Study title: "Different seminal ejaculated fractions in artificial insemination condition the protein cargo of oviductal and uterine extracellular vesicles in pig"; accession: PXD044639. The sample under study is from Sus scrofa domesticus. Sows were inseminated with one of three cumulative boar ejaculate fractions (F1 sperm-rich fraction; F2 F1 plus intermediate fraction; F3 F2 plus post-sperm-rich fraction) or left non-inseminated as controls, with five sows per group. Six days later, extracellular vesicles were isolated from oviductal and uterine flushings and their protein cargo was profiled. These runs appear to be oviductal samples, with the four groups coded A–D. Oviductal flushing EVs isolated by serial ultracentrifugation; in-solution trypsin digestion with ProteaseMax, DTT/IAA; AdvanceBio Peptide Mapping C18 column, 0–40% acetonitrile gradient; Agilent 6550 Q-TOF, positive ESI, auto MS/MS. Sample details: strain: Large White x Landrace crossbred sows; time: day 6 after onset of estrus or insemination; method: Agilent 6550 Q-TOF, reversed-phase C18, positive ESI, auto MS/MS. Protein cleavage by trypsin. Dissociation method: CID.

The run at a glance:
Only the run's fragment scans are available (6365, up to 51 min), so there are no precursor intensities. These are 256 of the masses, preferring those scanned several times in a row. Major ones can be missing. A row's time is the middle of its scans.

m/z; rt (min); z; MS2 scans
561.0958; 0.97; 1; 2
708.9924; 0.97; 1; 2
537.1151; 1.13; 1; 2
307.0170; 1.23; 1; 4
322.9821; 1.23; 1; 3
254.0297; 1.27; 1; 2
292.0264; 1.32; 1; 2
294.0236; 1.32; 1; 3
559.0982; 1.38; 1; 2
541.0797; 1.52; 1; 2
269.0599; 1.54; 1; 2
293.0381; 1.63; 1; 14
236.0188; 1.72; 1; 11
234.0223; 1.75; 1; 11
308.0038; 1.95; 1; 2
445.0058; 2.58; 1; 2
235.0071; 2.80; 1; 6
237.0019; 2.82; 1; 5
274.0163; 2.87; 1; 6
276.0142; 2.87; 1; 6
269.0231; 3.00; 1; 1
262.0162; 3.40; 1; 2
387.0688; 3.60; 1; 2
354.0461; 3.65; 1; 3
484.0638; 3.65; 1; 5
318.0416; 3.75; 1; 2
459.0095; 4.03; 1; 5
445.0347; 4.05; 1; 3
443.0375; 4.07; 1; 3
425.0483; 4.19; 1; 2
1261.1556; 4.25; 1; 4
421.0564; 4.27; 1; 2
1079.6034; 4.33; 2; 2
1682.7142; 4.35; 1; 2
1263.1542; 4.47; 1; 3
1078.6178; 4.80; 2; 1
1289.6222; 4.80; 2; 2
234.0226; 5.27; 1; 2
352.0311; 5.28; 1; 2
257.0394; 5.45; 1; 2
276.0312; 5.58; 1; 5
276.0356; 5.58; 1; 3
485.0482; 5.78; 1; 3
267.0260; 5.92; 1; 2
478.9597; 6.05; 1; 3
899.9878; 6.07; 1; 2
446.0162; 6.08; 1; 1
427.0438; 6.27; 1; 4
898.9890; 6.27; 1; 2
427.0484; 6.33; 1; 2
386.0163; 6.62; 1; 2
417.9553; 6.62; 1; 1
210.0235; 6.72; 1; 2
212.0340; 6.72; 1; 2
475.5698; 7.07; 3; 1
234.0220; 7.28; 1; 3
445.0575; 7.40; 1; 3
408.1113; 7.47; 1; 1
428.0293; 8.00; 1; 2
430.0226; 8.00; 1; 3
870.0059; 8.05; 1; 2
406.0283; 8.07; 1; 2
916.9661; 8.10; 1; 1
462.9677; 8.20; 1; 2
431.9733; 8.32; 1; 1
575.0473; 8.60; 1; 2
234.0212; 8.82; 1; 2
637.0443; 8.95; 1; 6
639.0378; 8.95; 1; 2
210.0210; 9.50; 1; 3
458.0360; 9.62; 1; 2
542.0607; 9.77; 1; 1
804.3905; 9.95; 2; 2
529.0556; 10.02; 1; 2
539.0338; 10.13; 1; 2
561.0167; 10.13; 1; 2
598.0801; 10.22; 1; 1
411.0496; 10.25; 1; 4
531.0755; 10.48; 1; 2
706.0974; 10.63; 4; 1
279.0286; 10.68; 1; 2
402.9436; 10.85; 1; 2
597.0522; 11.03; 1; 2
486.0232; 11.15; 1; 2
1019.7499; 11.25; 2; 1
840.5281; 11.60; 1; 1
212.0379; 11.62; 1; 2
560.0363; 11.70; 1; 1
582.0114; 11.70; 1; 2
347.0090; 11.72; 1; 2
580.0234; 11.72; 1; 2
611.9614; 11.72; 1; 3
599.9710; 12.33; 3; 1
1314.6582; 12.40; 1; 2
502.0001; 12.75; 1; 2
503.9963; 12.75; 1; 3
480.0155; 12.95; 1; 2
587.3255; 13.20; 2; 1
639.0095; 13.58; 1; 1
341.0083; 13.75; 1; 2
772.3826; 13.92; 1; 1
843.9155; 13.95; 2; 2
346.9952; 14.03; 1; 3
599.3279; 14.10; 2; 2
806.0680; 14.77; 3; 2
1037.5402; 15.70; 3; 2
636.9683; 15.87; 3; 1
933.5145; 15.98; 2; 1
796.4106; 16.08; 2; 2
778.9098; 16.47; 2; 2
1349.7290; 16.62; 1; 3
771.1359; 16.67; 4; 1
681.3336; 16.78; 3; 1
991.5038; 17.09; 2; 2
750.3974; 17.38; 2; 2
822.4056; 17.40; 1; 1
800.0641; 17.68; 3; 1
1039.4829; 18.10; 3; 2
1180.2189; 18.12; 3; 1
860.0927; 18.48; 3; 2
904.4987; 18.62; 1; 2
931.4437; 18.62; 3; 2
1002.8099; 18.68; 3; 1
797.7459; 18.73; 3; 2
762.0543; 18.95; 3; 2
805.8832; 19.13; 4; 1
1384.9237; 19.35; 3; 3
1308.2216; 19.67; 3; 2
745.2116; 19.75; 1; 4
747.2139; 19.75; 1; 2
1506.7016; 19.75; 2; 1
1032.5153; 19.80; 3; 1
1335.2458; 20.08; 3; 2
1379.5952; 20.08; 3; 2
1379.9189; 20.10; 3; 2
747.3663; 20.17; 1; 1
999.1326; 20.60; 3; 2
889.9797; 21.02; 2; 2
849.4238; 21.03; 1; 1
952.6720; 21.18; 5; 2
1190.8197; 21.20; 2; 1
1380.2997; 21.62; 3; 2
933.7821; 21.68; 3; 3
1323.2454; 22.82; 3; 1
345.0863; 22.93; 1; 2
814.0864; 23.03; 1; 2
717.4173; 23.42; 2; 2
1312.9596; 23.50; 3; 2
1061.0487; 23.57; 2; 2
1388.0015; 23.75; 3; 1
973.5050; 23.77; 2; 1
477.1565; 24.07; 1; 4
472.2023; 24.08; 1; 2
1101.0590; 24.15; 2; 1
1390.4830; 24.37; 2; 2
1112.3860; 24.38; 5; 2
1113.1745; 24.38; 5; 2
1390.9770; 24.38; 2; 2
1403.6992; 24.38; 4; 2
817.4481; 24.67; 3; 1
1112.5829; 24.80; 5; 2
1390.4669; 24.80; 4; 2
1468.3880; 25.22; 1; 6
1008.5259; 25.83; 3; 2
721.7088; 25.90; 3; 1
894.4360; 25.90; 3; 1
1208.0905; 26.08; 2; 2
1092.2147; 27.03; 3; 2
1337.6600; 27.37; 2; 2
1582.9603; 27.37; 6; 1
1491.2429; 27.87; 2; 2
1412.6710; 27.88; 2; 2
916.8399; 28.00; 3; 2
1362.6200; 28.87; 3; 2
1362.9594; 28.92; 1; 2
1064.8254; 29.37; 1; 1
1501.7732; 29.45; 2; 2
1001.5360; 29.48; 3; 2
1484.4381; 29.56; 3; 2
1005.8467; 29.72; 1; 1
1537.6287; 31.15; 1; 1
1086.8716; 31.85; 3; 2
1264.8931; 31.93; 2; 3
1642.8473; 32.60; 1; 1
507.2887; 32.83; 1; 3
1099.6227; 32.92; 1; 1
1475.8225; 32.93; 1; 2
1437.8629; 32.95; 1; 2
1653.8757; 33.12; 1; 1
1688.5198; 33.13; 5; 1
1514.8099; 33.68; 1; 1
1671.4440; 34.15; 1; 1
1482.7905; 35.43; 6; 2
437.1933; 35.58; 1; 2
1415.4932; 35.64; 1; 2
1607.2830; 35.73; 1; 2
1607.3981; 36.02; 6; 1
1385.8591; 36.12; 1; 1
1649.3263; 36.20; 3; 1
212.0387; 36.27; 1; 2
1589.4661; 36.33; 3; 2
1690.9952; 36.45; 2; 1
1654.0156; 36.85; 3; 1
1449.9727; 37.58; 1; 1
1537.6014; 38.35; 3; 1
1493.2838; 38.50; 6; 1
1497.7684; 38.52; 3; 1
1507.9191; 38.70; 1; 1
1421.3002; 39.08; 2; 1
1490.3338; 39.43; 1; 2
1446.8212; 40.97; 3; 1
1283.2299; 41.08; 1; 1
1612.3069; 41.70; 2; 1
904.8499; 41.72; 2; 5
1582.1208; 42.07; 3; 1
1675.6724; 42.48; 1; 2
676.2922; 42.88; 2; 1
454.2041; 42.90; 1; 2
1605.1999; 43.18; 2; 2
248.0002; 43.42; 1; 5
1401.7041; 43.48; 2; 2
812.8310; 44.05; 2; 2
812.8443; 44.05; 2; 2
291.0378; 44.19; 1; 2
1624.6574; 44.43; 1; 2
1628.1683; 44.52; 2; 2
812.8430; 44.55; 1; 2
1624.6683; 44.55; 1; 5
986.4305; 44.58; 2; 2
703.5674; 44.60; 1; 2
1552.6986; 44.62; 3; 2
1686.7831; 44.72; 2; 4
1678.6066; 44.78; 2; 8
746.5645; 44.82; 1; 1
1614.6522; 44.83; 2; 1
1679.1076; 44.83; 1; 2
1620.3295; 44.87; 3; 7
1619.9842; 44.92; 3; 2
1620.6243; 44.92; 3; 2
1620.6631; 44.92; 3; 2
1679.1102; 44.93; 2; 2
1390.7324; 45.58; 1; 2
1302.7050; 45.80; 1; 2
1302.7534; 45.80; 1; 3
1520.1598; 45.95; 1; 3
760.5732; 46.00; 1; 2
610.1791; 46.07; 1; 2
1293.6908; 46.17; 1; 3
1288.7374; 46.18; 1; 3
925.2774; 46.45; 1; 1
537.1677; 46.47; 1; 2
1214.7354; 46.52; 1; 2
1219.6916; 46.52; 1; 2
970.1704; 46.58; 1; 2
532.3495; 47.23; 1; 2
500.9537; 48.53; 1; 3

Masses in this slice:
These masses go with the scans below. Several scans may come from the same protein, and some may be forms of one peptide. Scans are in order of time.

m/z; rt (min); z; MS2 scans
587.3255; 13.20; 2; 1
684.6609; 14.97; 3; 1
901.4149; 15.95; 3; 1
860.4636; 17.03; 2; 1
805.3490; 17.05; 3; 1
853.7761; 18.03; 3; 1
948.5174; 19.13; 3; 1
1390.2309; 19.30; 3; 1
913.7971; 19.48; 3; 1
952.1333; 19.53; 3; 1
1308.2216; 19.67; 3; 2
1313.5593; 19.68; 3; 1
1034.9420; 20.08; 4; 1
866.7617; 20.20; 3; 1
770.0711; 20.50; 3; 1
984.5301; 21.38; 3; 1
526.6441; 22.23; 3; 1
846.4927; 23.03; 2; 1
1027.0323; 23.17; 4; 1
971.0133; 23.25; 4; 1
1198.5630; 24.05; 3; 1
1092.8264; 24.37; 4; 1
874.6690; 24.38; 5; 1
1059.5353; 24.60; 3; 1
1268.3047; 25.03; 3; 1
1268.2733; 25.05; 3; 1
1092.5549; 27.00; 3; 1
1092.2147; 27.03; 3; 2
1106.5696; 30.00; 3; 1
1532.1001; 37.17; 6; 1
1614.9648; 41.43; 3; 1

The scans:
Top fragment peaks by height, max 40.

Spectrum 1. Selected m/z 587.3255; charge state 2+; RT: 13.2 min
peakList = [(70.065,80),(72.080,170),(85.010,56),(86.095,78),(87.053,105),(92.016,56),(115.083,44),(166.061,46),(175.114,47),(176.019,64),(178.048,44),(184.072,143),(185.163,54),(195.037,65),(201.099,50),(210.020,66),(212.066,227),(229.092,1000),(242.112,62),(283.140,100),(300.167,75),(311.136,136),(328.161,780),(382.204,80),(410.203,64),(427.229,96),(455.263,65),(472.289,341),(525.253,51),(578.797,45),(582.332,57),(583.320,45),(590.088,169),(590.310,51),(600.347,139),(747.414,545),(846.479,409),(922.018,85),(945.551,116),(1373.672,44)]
Rank 1: NNVVFQPISR 99%
Peak labels: 472.289: y4, 600.347: y5, 747.414: y6, 846.479: y7, 945.551: y8, 229.092: b2, 328.161: b3, 427.229: b4, 455.263: y4-NH3, 582.332: y5-H2O, 583.320: y5-NH3, 212.066: b2-NH3, 311.136: b3-NH3, 410.203: b4-NH3, 201.099: a2, 300.167: a3, 70.065: Imm-P, 72.080: Imm-V, 86.095: Imm-L/I

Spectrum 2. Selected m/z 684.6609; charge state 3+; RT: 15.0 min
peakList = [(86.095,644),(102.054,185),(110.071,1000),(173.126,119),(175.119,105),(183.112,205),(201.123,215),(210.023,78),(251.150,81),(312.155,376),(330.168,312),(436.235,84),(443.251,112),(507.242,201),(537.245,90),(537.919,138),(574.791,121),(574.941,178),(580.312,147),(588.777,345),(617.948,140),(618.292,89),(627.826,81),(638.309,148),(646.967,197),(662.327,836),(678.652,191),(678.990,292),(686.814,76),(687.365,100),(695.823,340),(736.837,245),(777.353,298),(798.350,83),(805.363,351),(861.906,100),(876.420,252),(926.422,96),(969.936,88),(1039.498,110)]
Rank 1: TTTLKSEDHC[+57.0215]FYHGTVR 50%
Peak labels: 175.119: y1, 1039.498: y8, 588.777: y9^2+, 876.420: b8, 507.242: b9^2+, 678.652: parent-H2O^3+, 678.990: parent-NH3^3+, 86.095: Imm-L/I, 102.054: Imm-E, 110.071: Imm-H

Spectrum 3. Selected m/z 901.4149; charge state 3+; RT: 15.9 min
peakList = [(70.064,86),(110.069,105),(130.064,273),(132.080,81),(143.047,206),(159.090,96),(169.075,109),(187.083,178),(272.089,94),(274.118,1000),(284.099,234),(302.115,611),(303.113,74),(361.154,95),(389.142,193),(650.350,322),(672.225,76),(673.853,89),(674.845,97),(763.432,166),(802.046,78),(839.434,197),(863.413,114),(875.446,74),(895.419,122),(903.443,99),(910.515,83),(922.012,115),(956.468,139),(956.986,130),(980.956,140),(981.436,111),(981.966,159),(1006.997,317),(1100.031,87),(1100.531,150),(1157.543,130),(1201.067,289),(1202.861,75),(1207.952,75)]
Rank 1: DWSDGETYTCVVGHEALPHTVTER 90%
Peak labels: 839.434: y7, 673.853: y12^2+, 956.468: y17^2+, 1006.997: y18^2+, 1100.031: y20^2+, 1157.543: y21^2+, 1201.067: y22^2+, 302.115: b2, 389.142: b3, 284.099: b2-H2O, 672.225: b6-H2O, 274.118: a2, 361.154: a3, 895.419: parent-H2O^3+, 70.064: Imm-P, 110.069: Imm-H, 159.090: Imm-W, 1100.531: y20^2+ M+1

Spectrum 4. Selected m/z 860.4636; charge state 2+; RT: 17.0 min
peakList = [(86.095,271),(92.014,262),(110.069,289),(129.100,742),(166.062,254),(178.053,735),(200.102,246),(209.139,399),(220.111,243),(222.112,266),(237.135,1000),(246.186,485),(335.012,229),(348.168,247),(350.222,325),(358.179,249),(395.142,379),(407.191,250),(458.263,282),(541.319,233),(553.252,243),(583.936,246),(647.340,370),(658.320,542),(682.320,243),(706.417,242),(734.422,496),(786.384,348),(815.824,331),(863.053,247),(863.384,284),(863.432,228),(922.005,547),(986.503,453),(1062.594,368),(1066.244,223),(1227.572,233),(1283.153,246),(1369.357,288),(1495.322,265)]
Rank 1: VHLGDVISIQPCPDVK 90%
Peak labels: 458.263: y4, 658.320: y6, 786.384: y7, 986.503: y9, 237.135: b2, 350.222: b3, 734.422: b7, 1062.594: b10, 209.139: a2, 86.095: Imm-L/I, 110.069: Imm-H

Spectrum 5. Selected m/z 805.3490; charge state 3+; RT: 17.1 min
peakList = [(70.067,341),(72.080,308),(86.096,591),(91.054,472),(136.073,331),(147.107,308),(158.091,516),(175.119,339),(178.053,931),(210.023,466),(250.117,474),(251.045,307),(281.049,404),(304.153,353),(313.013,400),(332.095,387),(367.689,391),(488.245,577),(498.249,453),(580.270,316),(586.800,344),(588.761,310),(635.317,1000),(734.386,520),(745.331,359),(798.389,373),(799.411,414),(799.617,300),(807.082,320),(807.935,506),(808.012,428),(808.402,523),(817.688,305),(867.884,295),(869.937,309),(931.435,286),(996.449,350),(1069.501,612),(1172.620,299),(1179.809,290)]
Rank 1: NYFQC[+57.0215]NGYKDYNLVFSPER 90%
Peak labels: 175.119: y1, 488.245: y4, 635.317: y5, 734.386: y6, 367.689: y6^2+, 931.435: y15^2+, 158.091: y1-NH3, 250.117: a2, 70.067: Imm-P, 72.080: Imm-V, 86.096: Imm-L/I, 136.073: Imm-Y

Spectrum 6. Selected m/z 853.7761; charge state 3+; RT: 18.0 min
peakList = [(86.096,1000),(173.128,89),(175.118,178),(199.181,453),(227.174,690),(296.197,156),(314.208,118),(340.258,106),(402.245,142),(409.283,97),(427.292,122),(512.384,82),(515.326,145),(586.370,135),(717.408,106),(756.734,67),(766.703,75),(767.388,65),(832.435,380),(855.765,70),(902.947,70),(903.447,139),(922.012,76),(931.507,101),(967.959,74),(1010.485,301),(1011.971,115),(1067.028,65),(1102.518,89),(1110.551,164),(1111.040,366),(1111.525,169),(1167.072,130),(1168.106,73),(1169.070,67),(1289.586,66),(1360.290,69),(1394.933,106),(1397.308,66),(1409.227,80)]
Rank 1: LLISLSQGNRDESTNVDMALVQR 99%
Peak labels: 175.118: y1, 402.245: y3, 515.326: y4, 586.370: y5, 717.408: y6, 832.435: y7, 931.507: y8, 902.947: y16^2+, 1010.485: y18^2+, 1067.028: y19^2+, 1110.551: y20^2+, 1167.072: y21^2+, 227.174: b2, 340.258: b3, 427.292: b4, 409.283: b4-H2O, 199.181: a2, 296.197: internal-LIS-H2O, 314.208: internal-LIS, 86.096: Imm-L/I, 903.447: y16^2+ M+1

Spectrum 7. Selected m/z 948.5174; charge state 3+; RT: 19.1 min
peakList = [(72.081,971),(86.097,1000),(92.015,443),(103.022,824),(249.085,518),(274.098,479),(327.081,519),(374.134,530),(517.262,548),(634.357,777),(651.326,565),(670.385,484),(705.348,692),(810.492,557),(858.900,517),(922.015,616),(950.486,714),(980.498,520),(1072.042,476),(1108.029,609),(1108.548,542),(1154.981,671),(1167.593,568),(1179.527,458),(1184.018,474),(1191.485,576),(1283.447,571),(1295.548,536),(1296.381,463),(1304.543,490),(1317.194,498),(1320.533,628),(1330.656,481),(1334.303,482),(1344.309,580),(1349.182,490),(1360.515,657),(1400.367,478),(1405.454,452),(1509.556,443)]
Rank 1: ISAPLTKVDEIVVLSGDNSTVTSEVNR 60%
Peak labels: 705.348: y6, 72.081: Imm-V, 86.097: Imm-L/I

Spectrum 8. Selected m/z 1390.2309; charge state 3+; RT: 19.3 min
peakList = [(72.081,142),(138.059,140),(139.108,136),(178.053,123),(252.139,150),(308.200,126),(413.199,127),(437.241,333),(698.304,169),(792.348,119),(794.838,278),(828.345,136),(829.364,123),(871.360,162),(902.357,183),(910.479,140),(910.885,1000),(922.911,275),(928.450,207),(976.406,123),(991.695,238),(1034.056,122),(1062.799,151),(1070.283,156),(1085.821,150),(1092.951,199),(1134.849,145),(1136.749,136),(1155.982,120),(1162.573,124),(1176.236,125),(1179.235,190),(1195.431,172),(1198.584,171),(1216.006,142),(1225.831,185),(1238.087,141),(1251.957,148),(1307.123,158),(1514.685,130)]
Rank 1: LGLGIDEDDPTADDSSAAVTEEM[+15.9949]PPLEGDDDTSRM[+15.9949]EEVD 60%
Peak labels: 910.885: y16^2+, 1195.431: y10-NH3, 902.357: y16-NH3^2+, 437.241: internal-PPLE, 72.081: Imm-V

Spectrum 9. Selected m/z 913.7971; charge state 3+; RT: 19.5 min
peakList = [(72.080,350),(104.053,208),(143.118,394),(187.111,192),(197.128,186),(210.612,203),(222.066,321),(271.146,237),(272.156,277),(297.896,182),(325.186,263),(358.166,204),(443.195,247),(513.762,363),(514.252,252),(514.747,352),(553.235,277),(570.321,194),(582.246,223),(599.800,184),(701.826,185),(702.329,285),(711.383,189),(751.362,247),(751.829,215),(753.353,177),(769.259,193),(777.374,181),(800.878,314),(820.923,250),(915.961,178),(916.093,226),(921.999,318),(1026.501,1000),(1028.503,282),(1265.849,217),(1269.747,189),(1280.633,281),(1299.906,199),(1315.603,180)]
Rank 1: VATPVDWKN[+0.9840]GDSVMVLPNIPEEEAK 35%; or VATPVDWKNGDSVMVLPNIPEEEAK selected as M+1 5%
Peak labels, assuming the first: 702.329: y6, 1026.501: y9, 513.762: y9^2+, 272.156: b3, 751.362: b14^2+, 800.878: b15^2+, 143.118: a2, 325.186: internal-LPN, 72.080: Imm-V, 104.053: Imm-M

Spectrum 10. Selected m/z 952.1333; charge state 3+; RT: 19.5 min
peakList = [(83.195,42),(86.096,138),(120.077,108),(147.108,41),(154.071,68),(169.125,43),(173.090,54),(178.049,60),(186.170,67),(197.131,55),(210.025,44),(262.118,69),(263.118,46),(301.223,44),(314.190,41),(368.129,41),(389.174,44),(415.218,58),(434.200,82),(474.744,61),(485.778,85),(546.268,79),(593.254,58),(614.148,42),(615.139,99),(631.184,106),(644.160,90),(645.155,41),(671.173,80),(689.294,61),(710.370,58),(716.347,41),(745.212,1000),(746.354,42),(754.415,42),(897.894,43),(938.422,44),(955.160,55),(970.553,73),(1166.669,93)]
Rank 1: ATFNPSQDQC[+57.0215]NIQLAPVPEIQSVAVK 60%
Peak labels: 970.553: y9, 485.778: y9^2+, 1166.669: y11, 173.090: b2, 434.200: b4, 86.096: Imm-L/I

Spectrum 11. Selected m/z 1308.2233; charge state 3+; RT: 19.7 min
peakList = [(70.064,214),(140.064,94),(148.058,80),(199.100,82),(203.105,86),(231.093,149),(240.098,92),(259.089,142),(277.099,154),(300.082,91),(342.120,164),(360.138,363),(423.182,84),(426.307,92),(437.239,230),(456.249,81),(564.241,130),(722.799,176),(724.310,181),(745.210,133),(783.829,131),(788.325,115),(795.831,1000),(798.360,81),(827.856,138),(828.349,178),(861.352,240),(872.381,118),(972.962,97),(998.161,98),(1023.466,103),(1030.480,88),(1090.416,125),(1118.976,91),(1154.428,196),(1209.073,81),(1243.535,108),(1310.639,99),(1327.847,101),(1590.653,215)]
Rank 1: LGLGIDEDDPTADDSSAAVTEEMPPLEGDDDTSRMEE 60%
Peak labels: 148.058: y1, 277.099: y2, 564.241: y4, 1154.428: y10, 1590.653: y14, 795.831: y14^2+, 861.352: y15^2+, 259.089: y2-H2O, 360.138: internal-TEE, 437.239: internal-PPLE, 70.064: Imm-P

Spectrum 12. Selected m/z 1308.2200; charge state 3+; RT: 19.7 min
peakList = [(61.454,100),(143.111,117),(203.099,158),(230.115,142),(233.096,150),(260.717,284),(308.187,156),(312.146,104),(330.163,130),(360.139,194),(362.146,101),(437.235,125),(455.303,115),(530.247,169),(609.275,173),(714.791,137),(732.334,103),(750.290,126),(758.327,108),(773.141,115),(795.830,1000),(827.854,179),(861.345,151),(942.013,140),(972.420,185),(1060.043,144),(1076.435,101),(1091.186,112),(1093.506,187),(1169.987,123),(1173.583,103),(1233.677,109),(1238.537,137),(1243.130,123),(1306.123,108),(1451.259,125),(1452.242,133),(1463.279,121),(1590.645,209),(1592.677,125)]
Rank 1: LGLGIDEDDPTADDSSAAVTEEMPPLEGDDDTSRMEE 60%
Peak labels: 1590.645: y14, 795.830: y14^2+, 861.345: y15^2+, 230.115: internal-SAA, 360.139: internal-TEE

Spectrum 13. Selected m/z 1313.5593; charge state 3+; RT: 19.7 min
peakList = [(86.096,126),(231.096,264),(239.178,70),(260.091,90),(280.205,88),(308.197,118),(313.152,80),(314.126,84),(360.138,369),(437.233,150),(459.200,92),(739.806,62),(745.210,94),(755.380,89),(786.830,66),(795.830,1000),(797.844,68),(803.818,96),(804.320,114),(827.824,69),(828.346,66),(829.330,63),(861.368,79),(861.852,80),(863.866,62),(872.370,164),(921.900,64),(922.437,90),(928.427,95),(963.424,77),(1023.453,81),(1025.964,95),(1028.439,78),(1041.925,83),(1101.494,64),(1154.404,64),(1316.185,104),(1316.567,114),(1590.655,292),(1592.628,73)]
Rank 1: LGLGIDEDDPTADDSSAAVTEEM[+15.9949]PPLEGDDDTSRMEE 60%
Peak labels: 1154.404: y10, 1590.655: y14, 795.830: y14^2+, 928.427: b9, 786.830: y14-H2O^2+, 308.197: internal-PPL, 360.138: internal-TEE, 86.096: Imm-L/I

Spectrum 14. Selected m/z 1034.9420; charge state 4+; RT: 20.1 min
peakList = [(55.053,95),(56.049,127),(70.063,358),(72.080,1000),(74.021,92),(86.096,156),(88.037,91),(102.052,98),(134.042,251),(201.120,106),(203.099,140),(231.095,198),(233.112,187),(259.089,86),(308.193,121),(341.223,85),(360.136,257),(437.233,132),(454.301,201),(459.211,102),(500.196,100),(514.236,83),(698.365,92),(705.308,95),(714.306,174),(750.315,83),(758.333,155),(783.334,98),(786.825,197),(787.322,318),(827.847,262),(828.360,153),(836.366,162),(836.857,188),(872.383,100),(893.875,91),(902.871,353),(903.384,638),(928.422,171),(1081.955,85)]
Rank 1: LGLGIDEDDPTADDSSAAVTEEMPPLEGDDDTSRMEEVD 60%
Peak labels: 134.042: y1, 233.112: y2, 902.871: y16^2+, 341.223: b4, 454.301: b5, 698.365: b7, 928.422: b9, 893.875: y16-H2O^2+, 308.193: internal-PPL, 360.136: internal-TEE, 500.196: internal-PTADD, 70.063: Imm-P, 72.080: Imm-V, 86.096: Imm-L/I

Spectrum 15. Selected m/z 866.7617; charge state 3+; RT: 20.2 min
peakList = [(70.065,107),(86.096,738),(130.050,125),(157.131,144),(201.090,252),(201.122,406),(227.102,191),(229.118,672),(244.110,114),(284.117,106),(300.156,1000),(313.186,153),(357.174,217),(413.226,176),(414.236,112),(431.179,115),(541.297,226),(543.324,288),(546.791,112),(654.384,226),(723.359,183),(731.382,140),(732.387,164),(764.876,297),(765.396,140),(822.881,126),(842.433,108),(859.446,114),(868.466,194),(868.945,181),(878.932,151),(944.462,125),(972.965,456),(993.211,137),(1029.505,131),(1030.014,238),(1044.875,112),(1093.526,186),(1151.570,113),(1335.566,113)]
Rank 1: DLAIQLGMLDPAEKDEQGMPVTAR 90%
Peak labels: 543.324: y5, 731.382: y7, 859.446: y8, 764.876: y14^2+, 878.932: y16^2+, 944.462: y17^2+, 972.965: y18^2+, 1029.505: y19^2+, 1093.526: y20^2+, 229.118: b2, 300.156: b3, 541.297: b5, 654.384: b6, 842.433: b8, 201.122: a2, 313.186: internal-AIQ, 70.065: Imm-P, 86.096: Imm-L/I, 1030.014: y19^2+ M+1

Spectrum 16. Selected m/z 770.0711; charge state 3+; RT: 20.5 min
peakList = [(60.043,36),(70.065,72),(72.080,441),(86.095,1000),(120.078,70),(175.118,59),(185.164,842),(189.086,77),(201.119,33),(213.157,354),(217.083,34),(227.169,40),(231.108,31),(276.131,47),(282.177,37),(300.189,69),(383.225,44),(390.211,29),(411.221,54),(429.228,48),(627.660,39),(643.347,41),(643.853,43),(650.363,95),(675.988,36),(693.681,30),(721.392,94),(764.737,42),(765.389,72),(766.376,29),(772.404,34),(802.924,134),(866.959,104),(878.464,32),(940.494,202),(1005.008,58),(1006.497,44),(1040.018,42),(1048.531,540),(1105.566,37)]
Rank 1: VISEFQYRPGGPVIDFLNTR 99%
Peak labels: 175.118: y1, 390.211: y3, 650.363: y5, 765.389: y6, 878.464: y7, 643.347: y12^2+, 721.392: y13^2+, 802.924: y14^2+, 866.959: y15^2+, 940.494: y16^2+, 1005.008: y17^2+, 1048.531: y18^2+, 213.157: b2, 300.189: b3, 429.228: b4, 772.404: b14^2+, 1040.018: y18-NH3^2+, 282.177: b3-H2O, 411.221: b4-H2O, 1006.497: b8-NH3, 185.164: a2, 276.131: internal-FQ, 60.043: Imm-S, 70.065: Imm-P, 72.080: Imm-V, 86.095: Imm-L/I, 120.078: Imm-F, 643.853: y12^2+ M+1

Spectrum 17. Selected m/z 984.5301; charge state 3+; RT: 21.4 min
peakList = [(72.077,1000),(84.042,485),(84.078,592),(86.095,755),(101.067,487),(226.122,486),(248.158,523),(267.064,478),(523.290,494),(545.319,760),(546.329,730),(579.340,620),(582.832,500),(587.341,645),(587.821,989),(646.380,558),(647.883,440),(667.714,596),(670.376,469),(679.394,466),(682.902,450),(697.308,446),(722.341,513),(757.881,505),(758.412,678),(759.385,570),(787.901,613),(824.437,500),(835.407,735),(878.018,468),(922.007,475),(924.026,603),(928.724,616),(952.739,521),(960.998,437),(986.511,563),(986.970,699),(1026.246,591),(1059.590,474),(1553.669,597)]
Rank 1: VSPKPAVVETVTTAGPQQVQVLMDEVTK 60%
Peak labels: 248.158: y2, 722.341: y6, 835.407: y7, 545.319: b11-H2O^2+, 86.095: Imm-L/I

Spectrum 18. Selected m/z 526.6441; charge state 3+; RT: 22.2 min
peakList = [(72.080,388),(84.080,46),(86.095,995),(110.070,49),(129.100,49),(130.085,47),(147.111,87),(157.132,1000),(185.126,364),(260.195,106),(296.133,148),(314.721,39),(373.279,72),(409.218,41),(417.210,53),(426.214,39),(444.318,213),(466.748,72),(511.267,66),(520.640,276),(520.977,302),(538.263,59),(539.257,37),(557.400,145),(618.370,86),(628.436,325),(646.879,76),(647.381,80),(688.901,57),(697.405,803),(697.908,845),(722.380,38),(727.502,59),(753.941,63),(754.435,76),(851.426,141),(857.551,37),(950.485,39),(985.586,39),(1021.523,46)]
Rank 1: ALTGHLEEVALALLK 99%
Peak labels: 147.111: y1, 260.195: y2, 373.279: y3, 444.318: y4, 557.400: y5, 628.436: y6, 314.721: y6^2+, 727.502: y7, 985.586: y9, 618.370: y11^2+, 646.879: y12^2+, 697.405: y13^2+, 753.941: y14^2+, 185.126: b2, 722.380: b7, 851.426: b8, 426.214: b8^2+, 950.485: b9, 1021.523: b10, 511.267: b10^2+, 129.100: y1-H2O, 130.085: y1-NH3, 417.210: b8-H2O^2+, 466.748: b9-H2O^2+, 157.132: a2, 520.640: parent-H2O^3+, 520.977: parent-NH3^3+, 296.133: internal-TGH, 409.218: internal-LTGH, 72.080: Imm-V, 84.080: Imm-K-NH3, 86.095: Imm-L/I, 110.070: Imm-H, 647.381: y12^2+ M+1, 697.908: y13^2+ M+1

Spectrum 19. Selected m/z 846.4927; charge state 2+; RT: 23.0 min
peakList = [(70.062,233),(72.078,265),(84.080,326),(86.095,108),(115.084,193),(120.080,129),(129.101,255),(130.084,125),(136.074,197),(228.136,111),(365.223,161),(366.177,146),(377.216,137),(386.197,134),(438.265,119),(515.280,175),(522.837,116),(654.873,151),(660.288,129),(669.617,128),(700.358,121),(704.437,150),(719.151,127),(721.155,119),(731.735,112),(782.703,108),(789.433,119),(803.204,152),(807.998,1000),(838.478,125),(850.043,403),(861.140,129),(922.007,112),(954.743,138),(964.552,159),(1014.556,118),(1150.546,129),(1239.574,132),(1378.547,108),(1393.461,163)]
Rank 1: KGTDLNVFITILTTR 60%
Peak labels: 377.216: y3, 704.437: y6, 515.280: b5, 72.078: Imm-V, 84.080: Imm-K-NH3, 86.095: Imm-L/I, 120.080: Imm-F

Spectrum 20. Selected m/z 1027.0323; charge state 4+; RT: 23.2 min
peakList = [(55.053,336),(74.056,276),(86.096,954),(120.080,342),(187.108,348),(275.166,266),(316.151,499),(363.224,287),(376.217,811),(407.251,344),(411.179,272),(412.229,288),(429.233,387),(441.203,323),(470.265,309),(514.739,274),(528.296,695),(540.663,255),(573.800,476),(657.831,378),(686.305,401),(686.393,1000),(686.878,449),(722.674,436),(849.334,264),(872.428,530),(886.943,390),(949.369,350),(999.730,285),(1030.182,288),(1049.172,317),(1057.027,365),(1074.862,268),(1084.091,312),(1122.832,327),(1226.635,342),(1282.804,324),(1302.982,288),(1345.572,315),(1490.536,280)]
Rank 1: SVELVQQVDEDDAIYHVISPPIGDDPKPQDFVILASR 60%; or TVDLVPVDQFRNVC[+57.0215]NVNLQNNNLTSFSGLIYLPNVK 5%
Peak labels, assuming the first: 1074.862: y29^3+, 187.108: b2, 316.151: b3, 429.233: b4, 528.296: b5, 86.096: Imm-L/I, 120.080: Imm-F

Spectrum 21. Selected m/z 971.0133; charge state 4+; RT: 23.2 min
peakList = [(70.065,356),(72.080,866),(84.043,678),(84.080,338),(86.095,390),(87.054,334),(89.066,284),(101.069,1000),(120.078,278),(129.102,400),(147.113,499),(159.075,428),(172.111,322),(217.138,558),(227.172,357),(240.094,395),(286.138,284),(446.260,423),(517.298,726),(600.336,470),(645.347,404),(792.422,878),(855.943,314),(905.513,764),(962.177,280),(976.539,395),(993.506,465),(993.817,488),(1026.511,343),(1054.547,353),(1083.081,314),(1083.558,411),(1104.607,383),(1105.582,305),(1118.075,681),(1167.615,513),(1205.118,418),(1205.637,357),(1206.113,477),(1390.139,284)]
Rank 1: MLVVLLQANRDPDGRIDEAQVEQDAQALFQAGELK 90%
Peak labels: 147.113: y1, 446.260: y4, 517.298: y5, 645.347: y6, 792.422: y7, 905.513: y8, 976.539: y9, 1104.607: y10, 1118.075: b20^2+, 1167.615: b21^2+, 129.102: y1-H2O, 217.138: a2, 70.065: Imm-P, 72.080: Imm-V, 84.043: Imm-E-H2O, 84.080: Imm-K-NH3, 86.095: Imm-L/I, 87.054: Imm-N, 120.078: Imm-F

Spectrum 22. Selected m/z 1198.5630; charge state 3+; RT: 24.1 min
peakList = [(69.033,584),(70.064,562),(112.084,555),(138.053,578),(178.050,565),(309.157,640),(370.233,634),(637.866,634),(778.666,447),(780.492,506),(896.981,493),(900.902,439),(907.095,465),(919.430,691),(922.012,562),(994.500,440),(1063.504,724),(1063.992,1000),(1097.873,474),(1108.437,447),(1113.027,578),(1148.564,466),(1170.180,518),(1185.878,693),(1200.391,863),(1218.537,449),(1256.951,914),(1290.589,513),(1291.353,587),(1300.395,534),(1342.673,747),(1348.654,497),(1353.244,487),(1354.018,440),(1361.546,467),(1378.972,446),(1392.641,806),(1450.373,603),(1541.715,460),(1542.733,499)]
Rank 1: VANLNGELGDSWIVPLDNLTKDDLEEEEDTHL 60%
Peak labels: 900.902: y15^2+, 1063.504: y18^2+, 1113.027: y19^2+, 1541.715: y27^2+, 70.064: Imm-P

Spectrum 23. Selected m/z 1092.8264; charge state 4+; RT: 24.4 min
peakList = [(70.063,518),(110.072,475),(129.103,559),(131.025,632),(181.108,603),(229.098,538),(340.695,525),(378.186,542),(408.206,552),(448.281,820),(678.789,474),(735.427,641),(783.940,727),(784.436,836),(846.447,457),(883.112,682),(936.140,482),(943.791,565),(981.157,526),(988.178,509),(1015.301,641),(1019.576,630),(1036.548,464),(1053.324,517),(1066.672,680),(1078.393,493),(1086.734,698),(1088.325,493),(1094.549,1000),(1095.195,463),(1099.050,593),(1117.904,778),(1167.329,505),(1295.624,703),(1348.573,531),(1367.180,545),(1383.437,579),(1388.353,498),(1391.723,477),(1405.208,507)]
Rank 1: LLSHC[+57.0215]LLVTLAAHHPDDFNPSVHASLDKFLANVSTVLTSK 60%
Peak labels: 448.281: y4, 735.427: y7, 1019.576: y10, 783.940: b14^2+, 1367.180: b25^2+, 129.103: y1-H2O, 1088.325: parent-H2O^4+, 70.063: Imm-P, 110.072: Imm-H, 784.436: b14^2+ M+1

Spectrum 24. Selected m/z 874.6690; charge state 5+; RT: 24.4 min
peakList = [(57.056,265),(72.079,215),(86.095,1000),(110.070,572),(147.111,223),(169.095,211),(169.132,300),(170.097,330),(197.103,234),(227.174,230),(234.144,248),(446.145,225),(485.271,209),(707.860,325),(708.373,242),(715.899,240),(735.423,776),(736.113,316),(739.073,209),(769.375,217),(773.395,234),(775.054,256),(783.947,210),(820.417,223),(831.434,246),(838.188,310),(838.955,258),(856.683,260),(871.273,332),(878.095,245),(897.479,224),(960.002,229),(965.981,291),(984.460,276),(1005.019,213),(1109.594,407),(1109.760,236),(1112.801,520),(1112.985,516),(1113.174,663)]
Rank 1: LLSHC[+57.0215]LLVTLAAHHPDDFNPSVHASLDKFLANVSTVLTSK selected as M+1 45%; or LLSHC[+57.0215]LLVTLAAHHPDDFN[+0.9840]PSVHASLDKFLANVSTVLTSK 5%; or LLSHC[+57.0215]LLVTLAAHHPDDFNPSVHASLDKFLAN[+0.9840]VSTVLTSK 5%
Peak labels, assuming the first: 147.111: y1, 234.144: y2, 735.423: y7, 227.174: b2, 72.079: Imm-V, 86.095: Imm-L/I, 110.070: Imm-H

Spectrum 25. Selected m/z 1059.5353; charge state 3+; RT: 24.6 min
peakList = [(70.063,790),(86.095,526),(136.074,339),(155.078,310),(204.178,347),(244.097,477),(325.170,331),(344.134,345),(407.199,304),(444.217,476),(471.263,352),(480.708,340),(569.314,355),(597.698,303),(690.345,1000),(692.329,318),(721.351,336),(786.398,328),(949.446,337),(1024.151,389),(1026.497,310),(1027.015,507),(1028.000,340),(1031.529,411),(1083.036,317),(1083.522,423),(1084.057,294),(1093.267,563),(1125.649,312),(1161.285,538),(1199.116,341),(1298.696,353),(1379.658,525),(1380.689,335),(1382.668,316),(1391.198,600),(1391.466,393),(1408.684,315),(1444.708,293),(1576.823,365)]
Rank 1: WVDTQVVLALPYDTPVPGYLNNTVNTMR 60%
Peak labels: 949.446: y8, 1379.658: y12, 690.345: y12^2+, 1026.497: y18^2+, 1083.036: y19^2+, 1125.649: b10, 70.063: Imm-P, 86.095: Imm-L/I, 136.074: Imm-Y

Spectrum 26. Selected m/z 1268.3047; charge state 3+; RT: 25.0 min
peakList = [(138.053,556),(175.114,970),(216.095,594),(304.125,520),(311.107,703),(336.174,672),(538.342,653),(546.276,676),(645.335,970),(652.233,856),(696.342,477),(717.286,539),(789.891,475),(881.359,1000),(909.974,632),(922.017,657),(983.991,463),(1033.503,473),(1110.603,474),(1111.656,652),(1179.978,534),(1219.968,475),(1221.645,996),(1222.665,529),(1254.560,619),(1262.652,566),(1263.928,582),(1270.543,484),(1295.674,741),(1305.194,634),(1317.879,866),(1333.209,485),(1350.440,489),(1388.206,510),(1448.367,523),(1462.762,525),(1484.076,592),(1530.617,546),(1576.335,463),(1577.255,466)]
Rank 1: FGSSDSAGTAFDAFPDQVAIQLNDTHPALAIPELMR 60%
Peak labels: 645.335: y5, 909.974: y16^2+, 1221.645: y22^2+, 1388.206: y25^2+, 881.359: b10

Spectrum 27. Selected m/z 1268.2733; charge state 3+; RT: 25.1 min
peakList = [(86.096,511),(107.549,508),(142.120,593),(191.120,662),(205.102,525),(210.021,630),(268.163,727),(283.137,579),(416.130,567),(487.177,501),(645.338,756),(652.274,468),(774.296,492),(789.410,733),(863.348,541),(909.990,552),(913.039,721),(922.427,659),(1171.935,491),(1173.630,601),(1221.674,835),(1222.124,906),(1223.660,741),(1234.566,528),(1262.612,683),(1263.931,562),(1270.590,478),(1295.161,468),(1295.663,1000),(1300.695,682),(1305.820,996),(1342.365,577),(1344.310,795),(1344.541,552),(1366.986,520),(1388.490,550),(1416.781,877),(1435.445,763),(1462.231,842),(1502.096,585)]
Rank 1: FGSSDSAGTAFDAFPDQVAIQLNDTHPALAIPELMR 60%
Peak labels: 645.338: y5, 789.410: y14^2+, 909.990: y16^2+, 1295.161: y23^2+, 863.348: b10-H2O, 1262.612: parent-NH3^3+, 86.096: Imm-L/I, 1295.663: y23^2+ M+1

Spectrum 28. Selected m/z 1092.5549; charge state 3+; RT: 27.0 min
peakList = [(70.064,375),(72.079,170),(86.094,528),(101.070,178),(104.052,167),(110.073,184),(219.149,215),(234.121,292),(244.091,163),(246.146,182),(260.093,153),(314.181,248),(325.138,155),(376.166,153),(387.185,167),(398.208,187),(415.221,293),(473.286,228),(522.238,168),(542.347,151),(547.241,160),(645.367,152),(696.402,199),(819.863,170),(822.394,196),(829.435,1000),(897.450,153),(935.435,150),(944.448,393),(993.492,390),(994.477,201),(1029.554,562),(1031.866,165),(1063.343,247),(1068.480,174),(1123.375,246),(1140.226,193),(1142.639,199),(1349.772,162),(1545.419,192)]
Rank 1: IHPVSTMVQGMYGIENEVFLSLPC[+57.0215]VLNAR selected as M+1 45%; or IHPVSTMVQGMYGIEN[+0.9840]EVFLSLPC[+57.0215]VLNAR 15%
Peak labels, assuming the first: 473.286: y4, 829.435: y7, 415.221: y7^2+, 1029.554: y9, 1142.639: y10, 645.367: y11^2+, 822.394: b15^2+, 993.492: b18^2+, 935.435: b17-NH3^2+, 244.091: internal-EN, 70.064: Imm-P, 72.079: Imm-V, 86.094: Imm-L/I, 101.070: Imm-Q, 104.052: Imm-M, 110.073: Imm-H

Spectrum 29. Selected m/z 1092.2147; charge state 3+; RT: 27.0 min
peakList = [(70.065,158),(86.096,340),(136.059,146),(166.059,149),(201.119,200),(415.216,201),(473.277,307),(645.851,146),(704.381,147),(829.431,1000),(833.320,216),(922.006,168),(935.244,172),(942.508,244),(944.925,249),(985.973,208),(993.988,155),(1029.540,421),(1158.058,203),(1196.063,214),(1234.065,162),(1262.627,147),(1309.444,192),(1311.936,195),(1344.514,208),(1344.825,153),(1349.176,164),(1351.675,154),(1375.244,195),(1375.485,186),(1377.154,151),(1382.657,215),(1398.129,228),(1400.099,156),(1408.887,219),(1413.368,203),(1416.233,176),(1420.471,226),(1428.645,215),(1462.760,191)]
Rank 1: IHPVSTMVQGMYGIENEVFLSLPC[+57.0215]VLNAR 60%
Peak labels: 473.277: y4, 829.431: y7, 415.216: y7^2+, 942.508: y8, 1029.540: y9, 1158.058: b21-H2O^2+, 70.065: Imm-P, 86.096: Imm-L/I

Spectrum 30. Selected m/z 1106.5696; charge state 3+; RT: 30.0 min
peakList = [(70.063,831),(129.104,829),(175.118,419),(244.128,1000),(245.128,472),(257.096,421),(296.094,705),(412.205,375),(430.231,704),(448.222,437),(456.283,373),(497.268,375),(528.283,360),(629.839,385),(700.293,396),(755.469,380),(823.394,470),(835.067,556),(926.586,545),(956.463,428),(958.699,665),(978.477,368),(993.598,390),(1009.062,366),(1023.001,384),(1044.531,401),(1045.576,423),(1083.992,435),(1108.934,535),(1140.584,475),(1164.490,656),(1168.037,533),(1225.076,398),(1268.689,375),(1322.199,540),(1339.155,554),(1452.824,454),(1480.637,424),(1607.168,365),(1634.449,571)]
Rank 1: no reliable match

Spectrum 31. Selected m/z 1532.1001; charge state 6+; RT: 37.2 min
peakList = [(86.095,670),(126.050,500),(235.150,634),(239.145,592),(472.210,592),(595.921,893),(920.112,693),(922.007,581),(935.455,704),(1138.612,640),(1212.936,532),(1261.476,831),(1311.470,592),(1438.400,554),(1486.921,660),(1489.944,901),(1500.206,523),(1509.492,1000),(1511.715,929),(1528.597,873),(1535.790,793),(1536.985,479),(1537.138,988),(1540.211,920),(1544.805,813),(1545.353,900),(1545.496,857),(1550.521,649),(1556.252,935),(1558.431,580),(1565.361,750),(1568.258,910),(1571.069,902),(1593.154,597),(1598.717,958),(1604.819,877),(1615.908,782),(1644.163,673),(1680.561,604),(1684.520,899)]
Rank 1: not identified

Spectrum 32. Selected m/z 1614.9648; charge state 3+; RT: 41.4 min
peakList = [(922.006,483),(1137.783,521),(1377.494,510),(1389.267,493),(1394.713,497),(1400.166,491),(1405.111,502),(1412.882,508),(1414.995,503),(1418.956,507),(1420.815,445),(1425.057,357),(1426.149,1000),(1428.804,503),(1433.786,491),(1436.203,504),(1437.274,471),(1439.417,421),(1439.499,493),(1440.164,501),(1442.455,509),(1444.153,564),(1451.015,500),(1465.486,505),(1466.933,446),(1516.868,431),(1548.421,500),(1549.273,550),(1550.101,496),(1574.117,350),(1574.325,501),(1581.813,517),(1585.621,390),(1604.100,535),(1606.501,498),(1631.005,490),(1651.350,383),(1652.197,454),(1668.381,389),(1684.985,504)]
Rank 1: YYMSDDISRDSDGMDEQC[+57.0215]RWC[+57.0215]AEGGNLIC[+57.0215]C[+57.0215]DFC[+57.0215]HNAFC[+57.0215]K 60%; or PSNWRWLSTAVGAGVALLLLLLLVGLPLALPGLLLWLLLQAWRR 10%
Peak labels, assuming the first: 1604.100: y25^2+, 1550.101: b26^2+

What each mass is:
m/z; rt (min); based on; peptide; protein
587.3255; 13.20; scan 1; NNVVFQPISR; Mucin 4, cell surface associated (A0A4X1TNC5)
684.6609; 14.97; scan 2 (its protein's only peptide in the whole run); TTTLKSEDHC[+57.0215]FYHGTVR (uncertain); ADAM19, if the peptide is right (rests on one peptide)
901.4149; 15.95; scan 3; DWSDGETYTCVVGHEALPHTVTER; Ig mu chain C region (A0A8D0SB03)
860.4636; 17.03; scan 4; VHLGDVISIQPCPDVK; VCP
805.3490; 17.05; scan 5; NYFQC[+57.0215]NGYKDYNLVFSPER; Mucin 4, cell surface associated (A0A4X1TNC5)
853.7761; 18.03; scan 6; LLISLSQGNRDESTNVDMALVQR; Annexin (A0A480XZU6)
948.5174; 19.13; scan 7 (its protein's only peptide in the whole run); ISAPLTKVDEIVVLSGDNSTVTSEVNR (uncertain); FLOT2, if the peptide is right (rests on one peptide)
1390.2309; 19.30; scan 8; LGLGIDEDDPTADDSSAAVTEEM[+15.9949]PPLEGDDDTSRM[+15.9949]EEVD (uncertain); HSP90AA1, if the peptide is right
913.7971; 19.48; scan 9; VATPVDWKN[+0.9840]GDSVMVLPNIPEEEAK (only a guess); PRDX6, if the peptide is right
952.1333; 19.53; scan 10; ATFNPSQDQC[+57.0215]NIQLAPVPEIQSVAVK (uncertain); PODXL, if the peptide is right
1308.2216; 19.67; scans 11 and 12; LGLGIDEDDPTADDSSAAVTEEMPPLEGDDDTSRMEE (uncertain); HSP90AA1, if the peptide is right
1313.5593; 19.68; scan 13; LGLGIDEDDPTADDSSAAVTEEM[+15.9949]PPLEGDDDTSRMEE (uncertain); HSP90AA1, if the peptide is right
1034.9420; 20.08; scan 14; LGLGIDEDDPTADDSSAAVTEEMPPLEGDDDTSRMEEVD (uncertain); HSP90AA1, if the peptide is right
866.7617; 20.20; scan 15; DLAIQLGMLDPAEKDEQGMPVTAR; PRDX6
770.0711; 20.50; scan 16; VISEFQYRPGGPVIDFLNTR; Mucin 4, cell surface associated (A0A4X1TNC5)
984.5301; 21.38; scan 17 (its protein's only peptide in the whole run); VSPKPAVVETVTTAGPQQVQVLMDEVTK (uncertain); MARS1, if the peptide is right (rests on one peptide)
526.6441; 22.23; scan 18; ALTGHLEEVALALLK; ANXA1
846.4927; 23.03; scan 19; KGTDLNVFITILTTR (uncertain); ANXA1, if the peptide is right
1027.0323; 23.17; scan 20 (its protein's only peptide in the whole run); SVELVQQVDEDDAIYHVISPPIGDDPKPQDFVILASR (uncertain); ACOT11, if the peptide is right (rests on one peptide)
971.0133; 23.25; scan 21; MLVVLLQANRDPDGRIDEAQVEQDAQALFQAGELK; Annexin (A0A8D0ZKN2)
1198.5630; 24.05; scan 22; VANLNGELGDSWIVPLDNLTKDDLEEEEDTHL (uncertain); PODXL, if the peptide is right
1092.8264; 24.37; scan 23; LLSHC[+57.0215]LLVTLAAHHPDDFNPSVHASLDKFLANVSTVLTSK (uncertain); HBA (or a close relative), if the peptide is right
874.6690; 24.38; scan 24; LLSHC[+57.0215]LLVTLAAHHPDDFNPSVHASLDKFLANVSTVLTSK selected as M+1 (only a guess); HBA (or a close relative), if the peptide is right
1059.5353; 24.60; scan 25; WVDTQVVLALPYDTPVPGYLNNTVNTMR (uncertain); Alpha-1,4 glucan phosphorylase (A0A4X1SEW9), if the peptide is right
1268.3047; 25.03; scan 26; FGSSDSAGTAFDAFPDQVAIQLNDTHPALAIPELMR (uncertain); Alpha-1,4 glucan phosphorylase (A0A4X1SEW9), if the peptide is right
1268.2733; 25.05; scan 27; FGSSDSAGTAFDAFPDQVAIQLNDTHPALAIPELMR (uncertain); Alpha-1,4 glucan phosphorylase (A0A4X1SEW9), if the peptide is right
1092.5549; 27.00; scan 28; IHPVSTMVQGMYGIENEVFLSLPC[+57.0215]VLNAR selected as M+1 (only a guess); LDHB, if the peptide is right
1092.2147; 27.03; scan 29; IHPVSTMVQGMYGIENEVFLSLPC[+57.0215]VLNAR (uncertain); LDHB, if the peptide is right
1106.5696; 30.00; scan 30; not assigned; -
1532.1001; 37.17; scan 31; not assigned; -
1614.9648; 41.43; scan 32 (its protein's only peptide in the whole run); YYMSDDISRDSDGMDEQC[+57.0215]RWC[+57.0215]AEGGNLIC[+57.0215]C[+57.0215]DFC[+57.0215]HNAFC[+57.0215]K (uncertain); ATRX, if the peptide is right (rests on one peptide)

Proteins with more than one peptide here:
- Scans 1, 5 and 16: 3 peptides of Mucin 4, cell surface associated (A0A4X1TNC5). These scans cover residues 997-1016, 1042-1051 and 1067-1085 of its 1180 residues.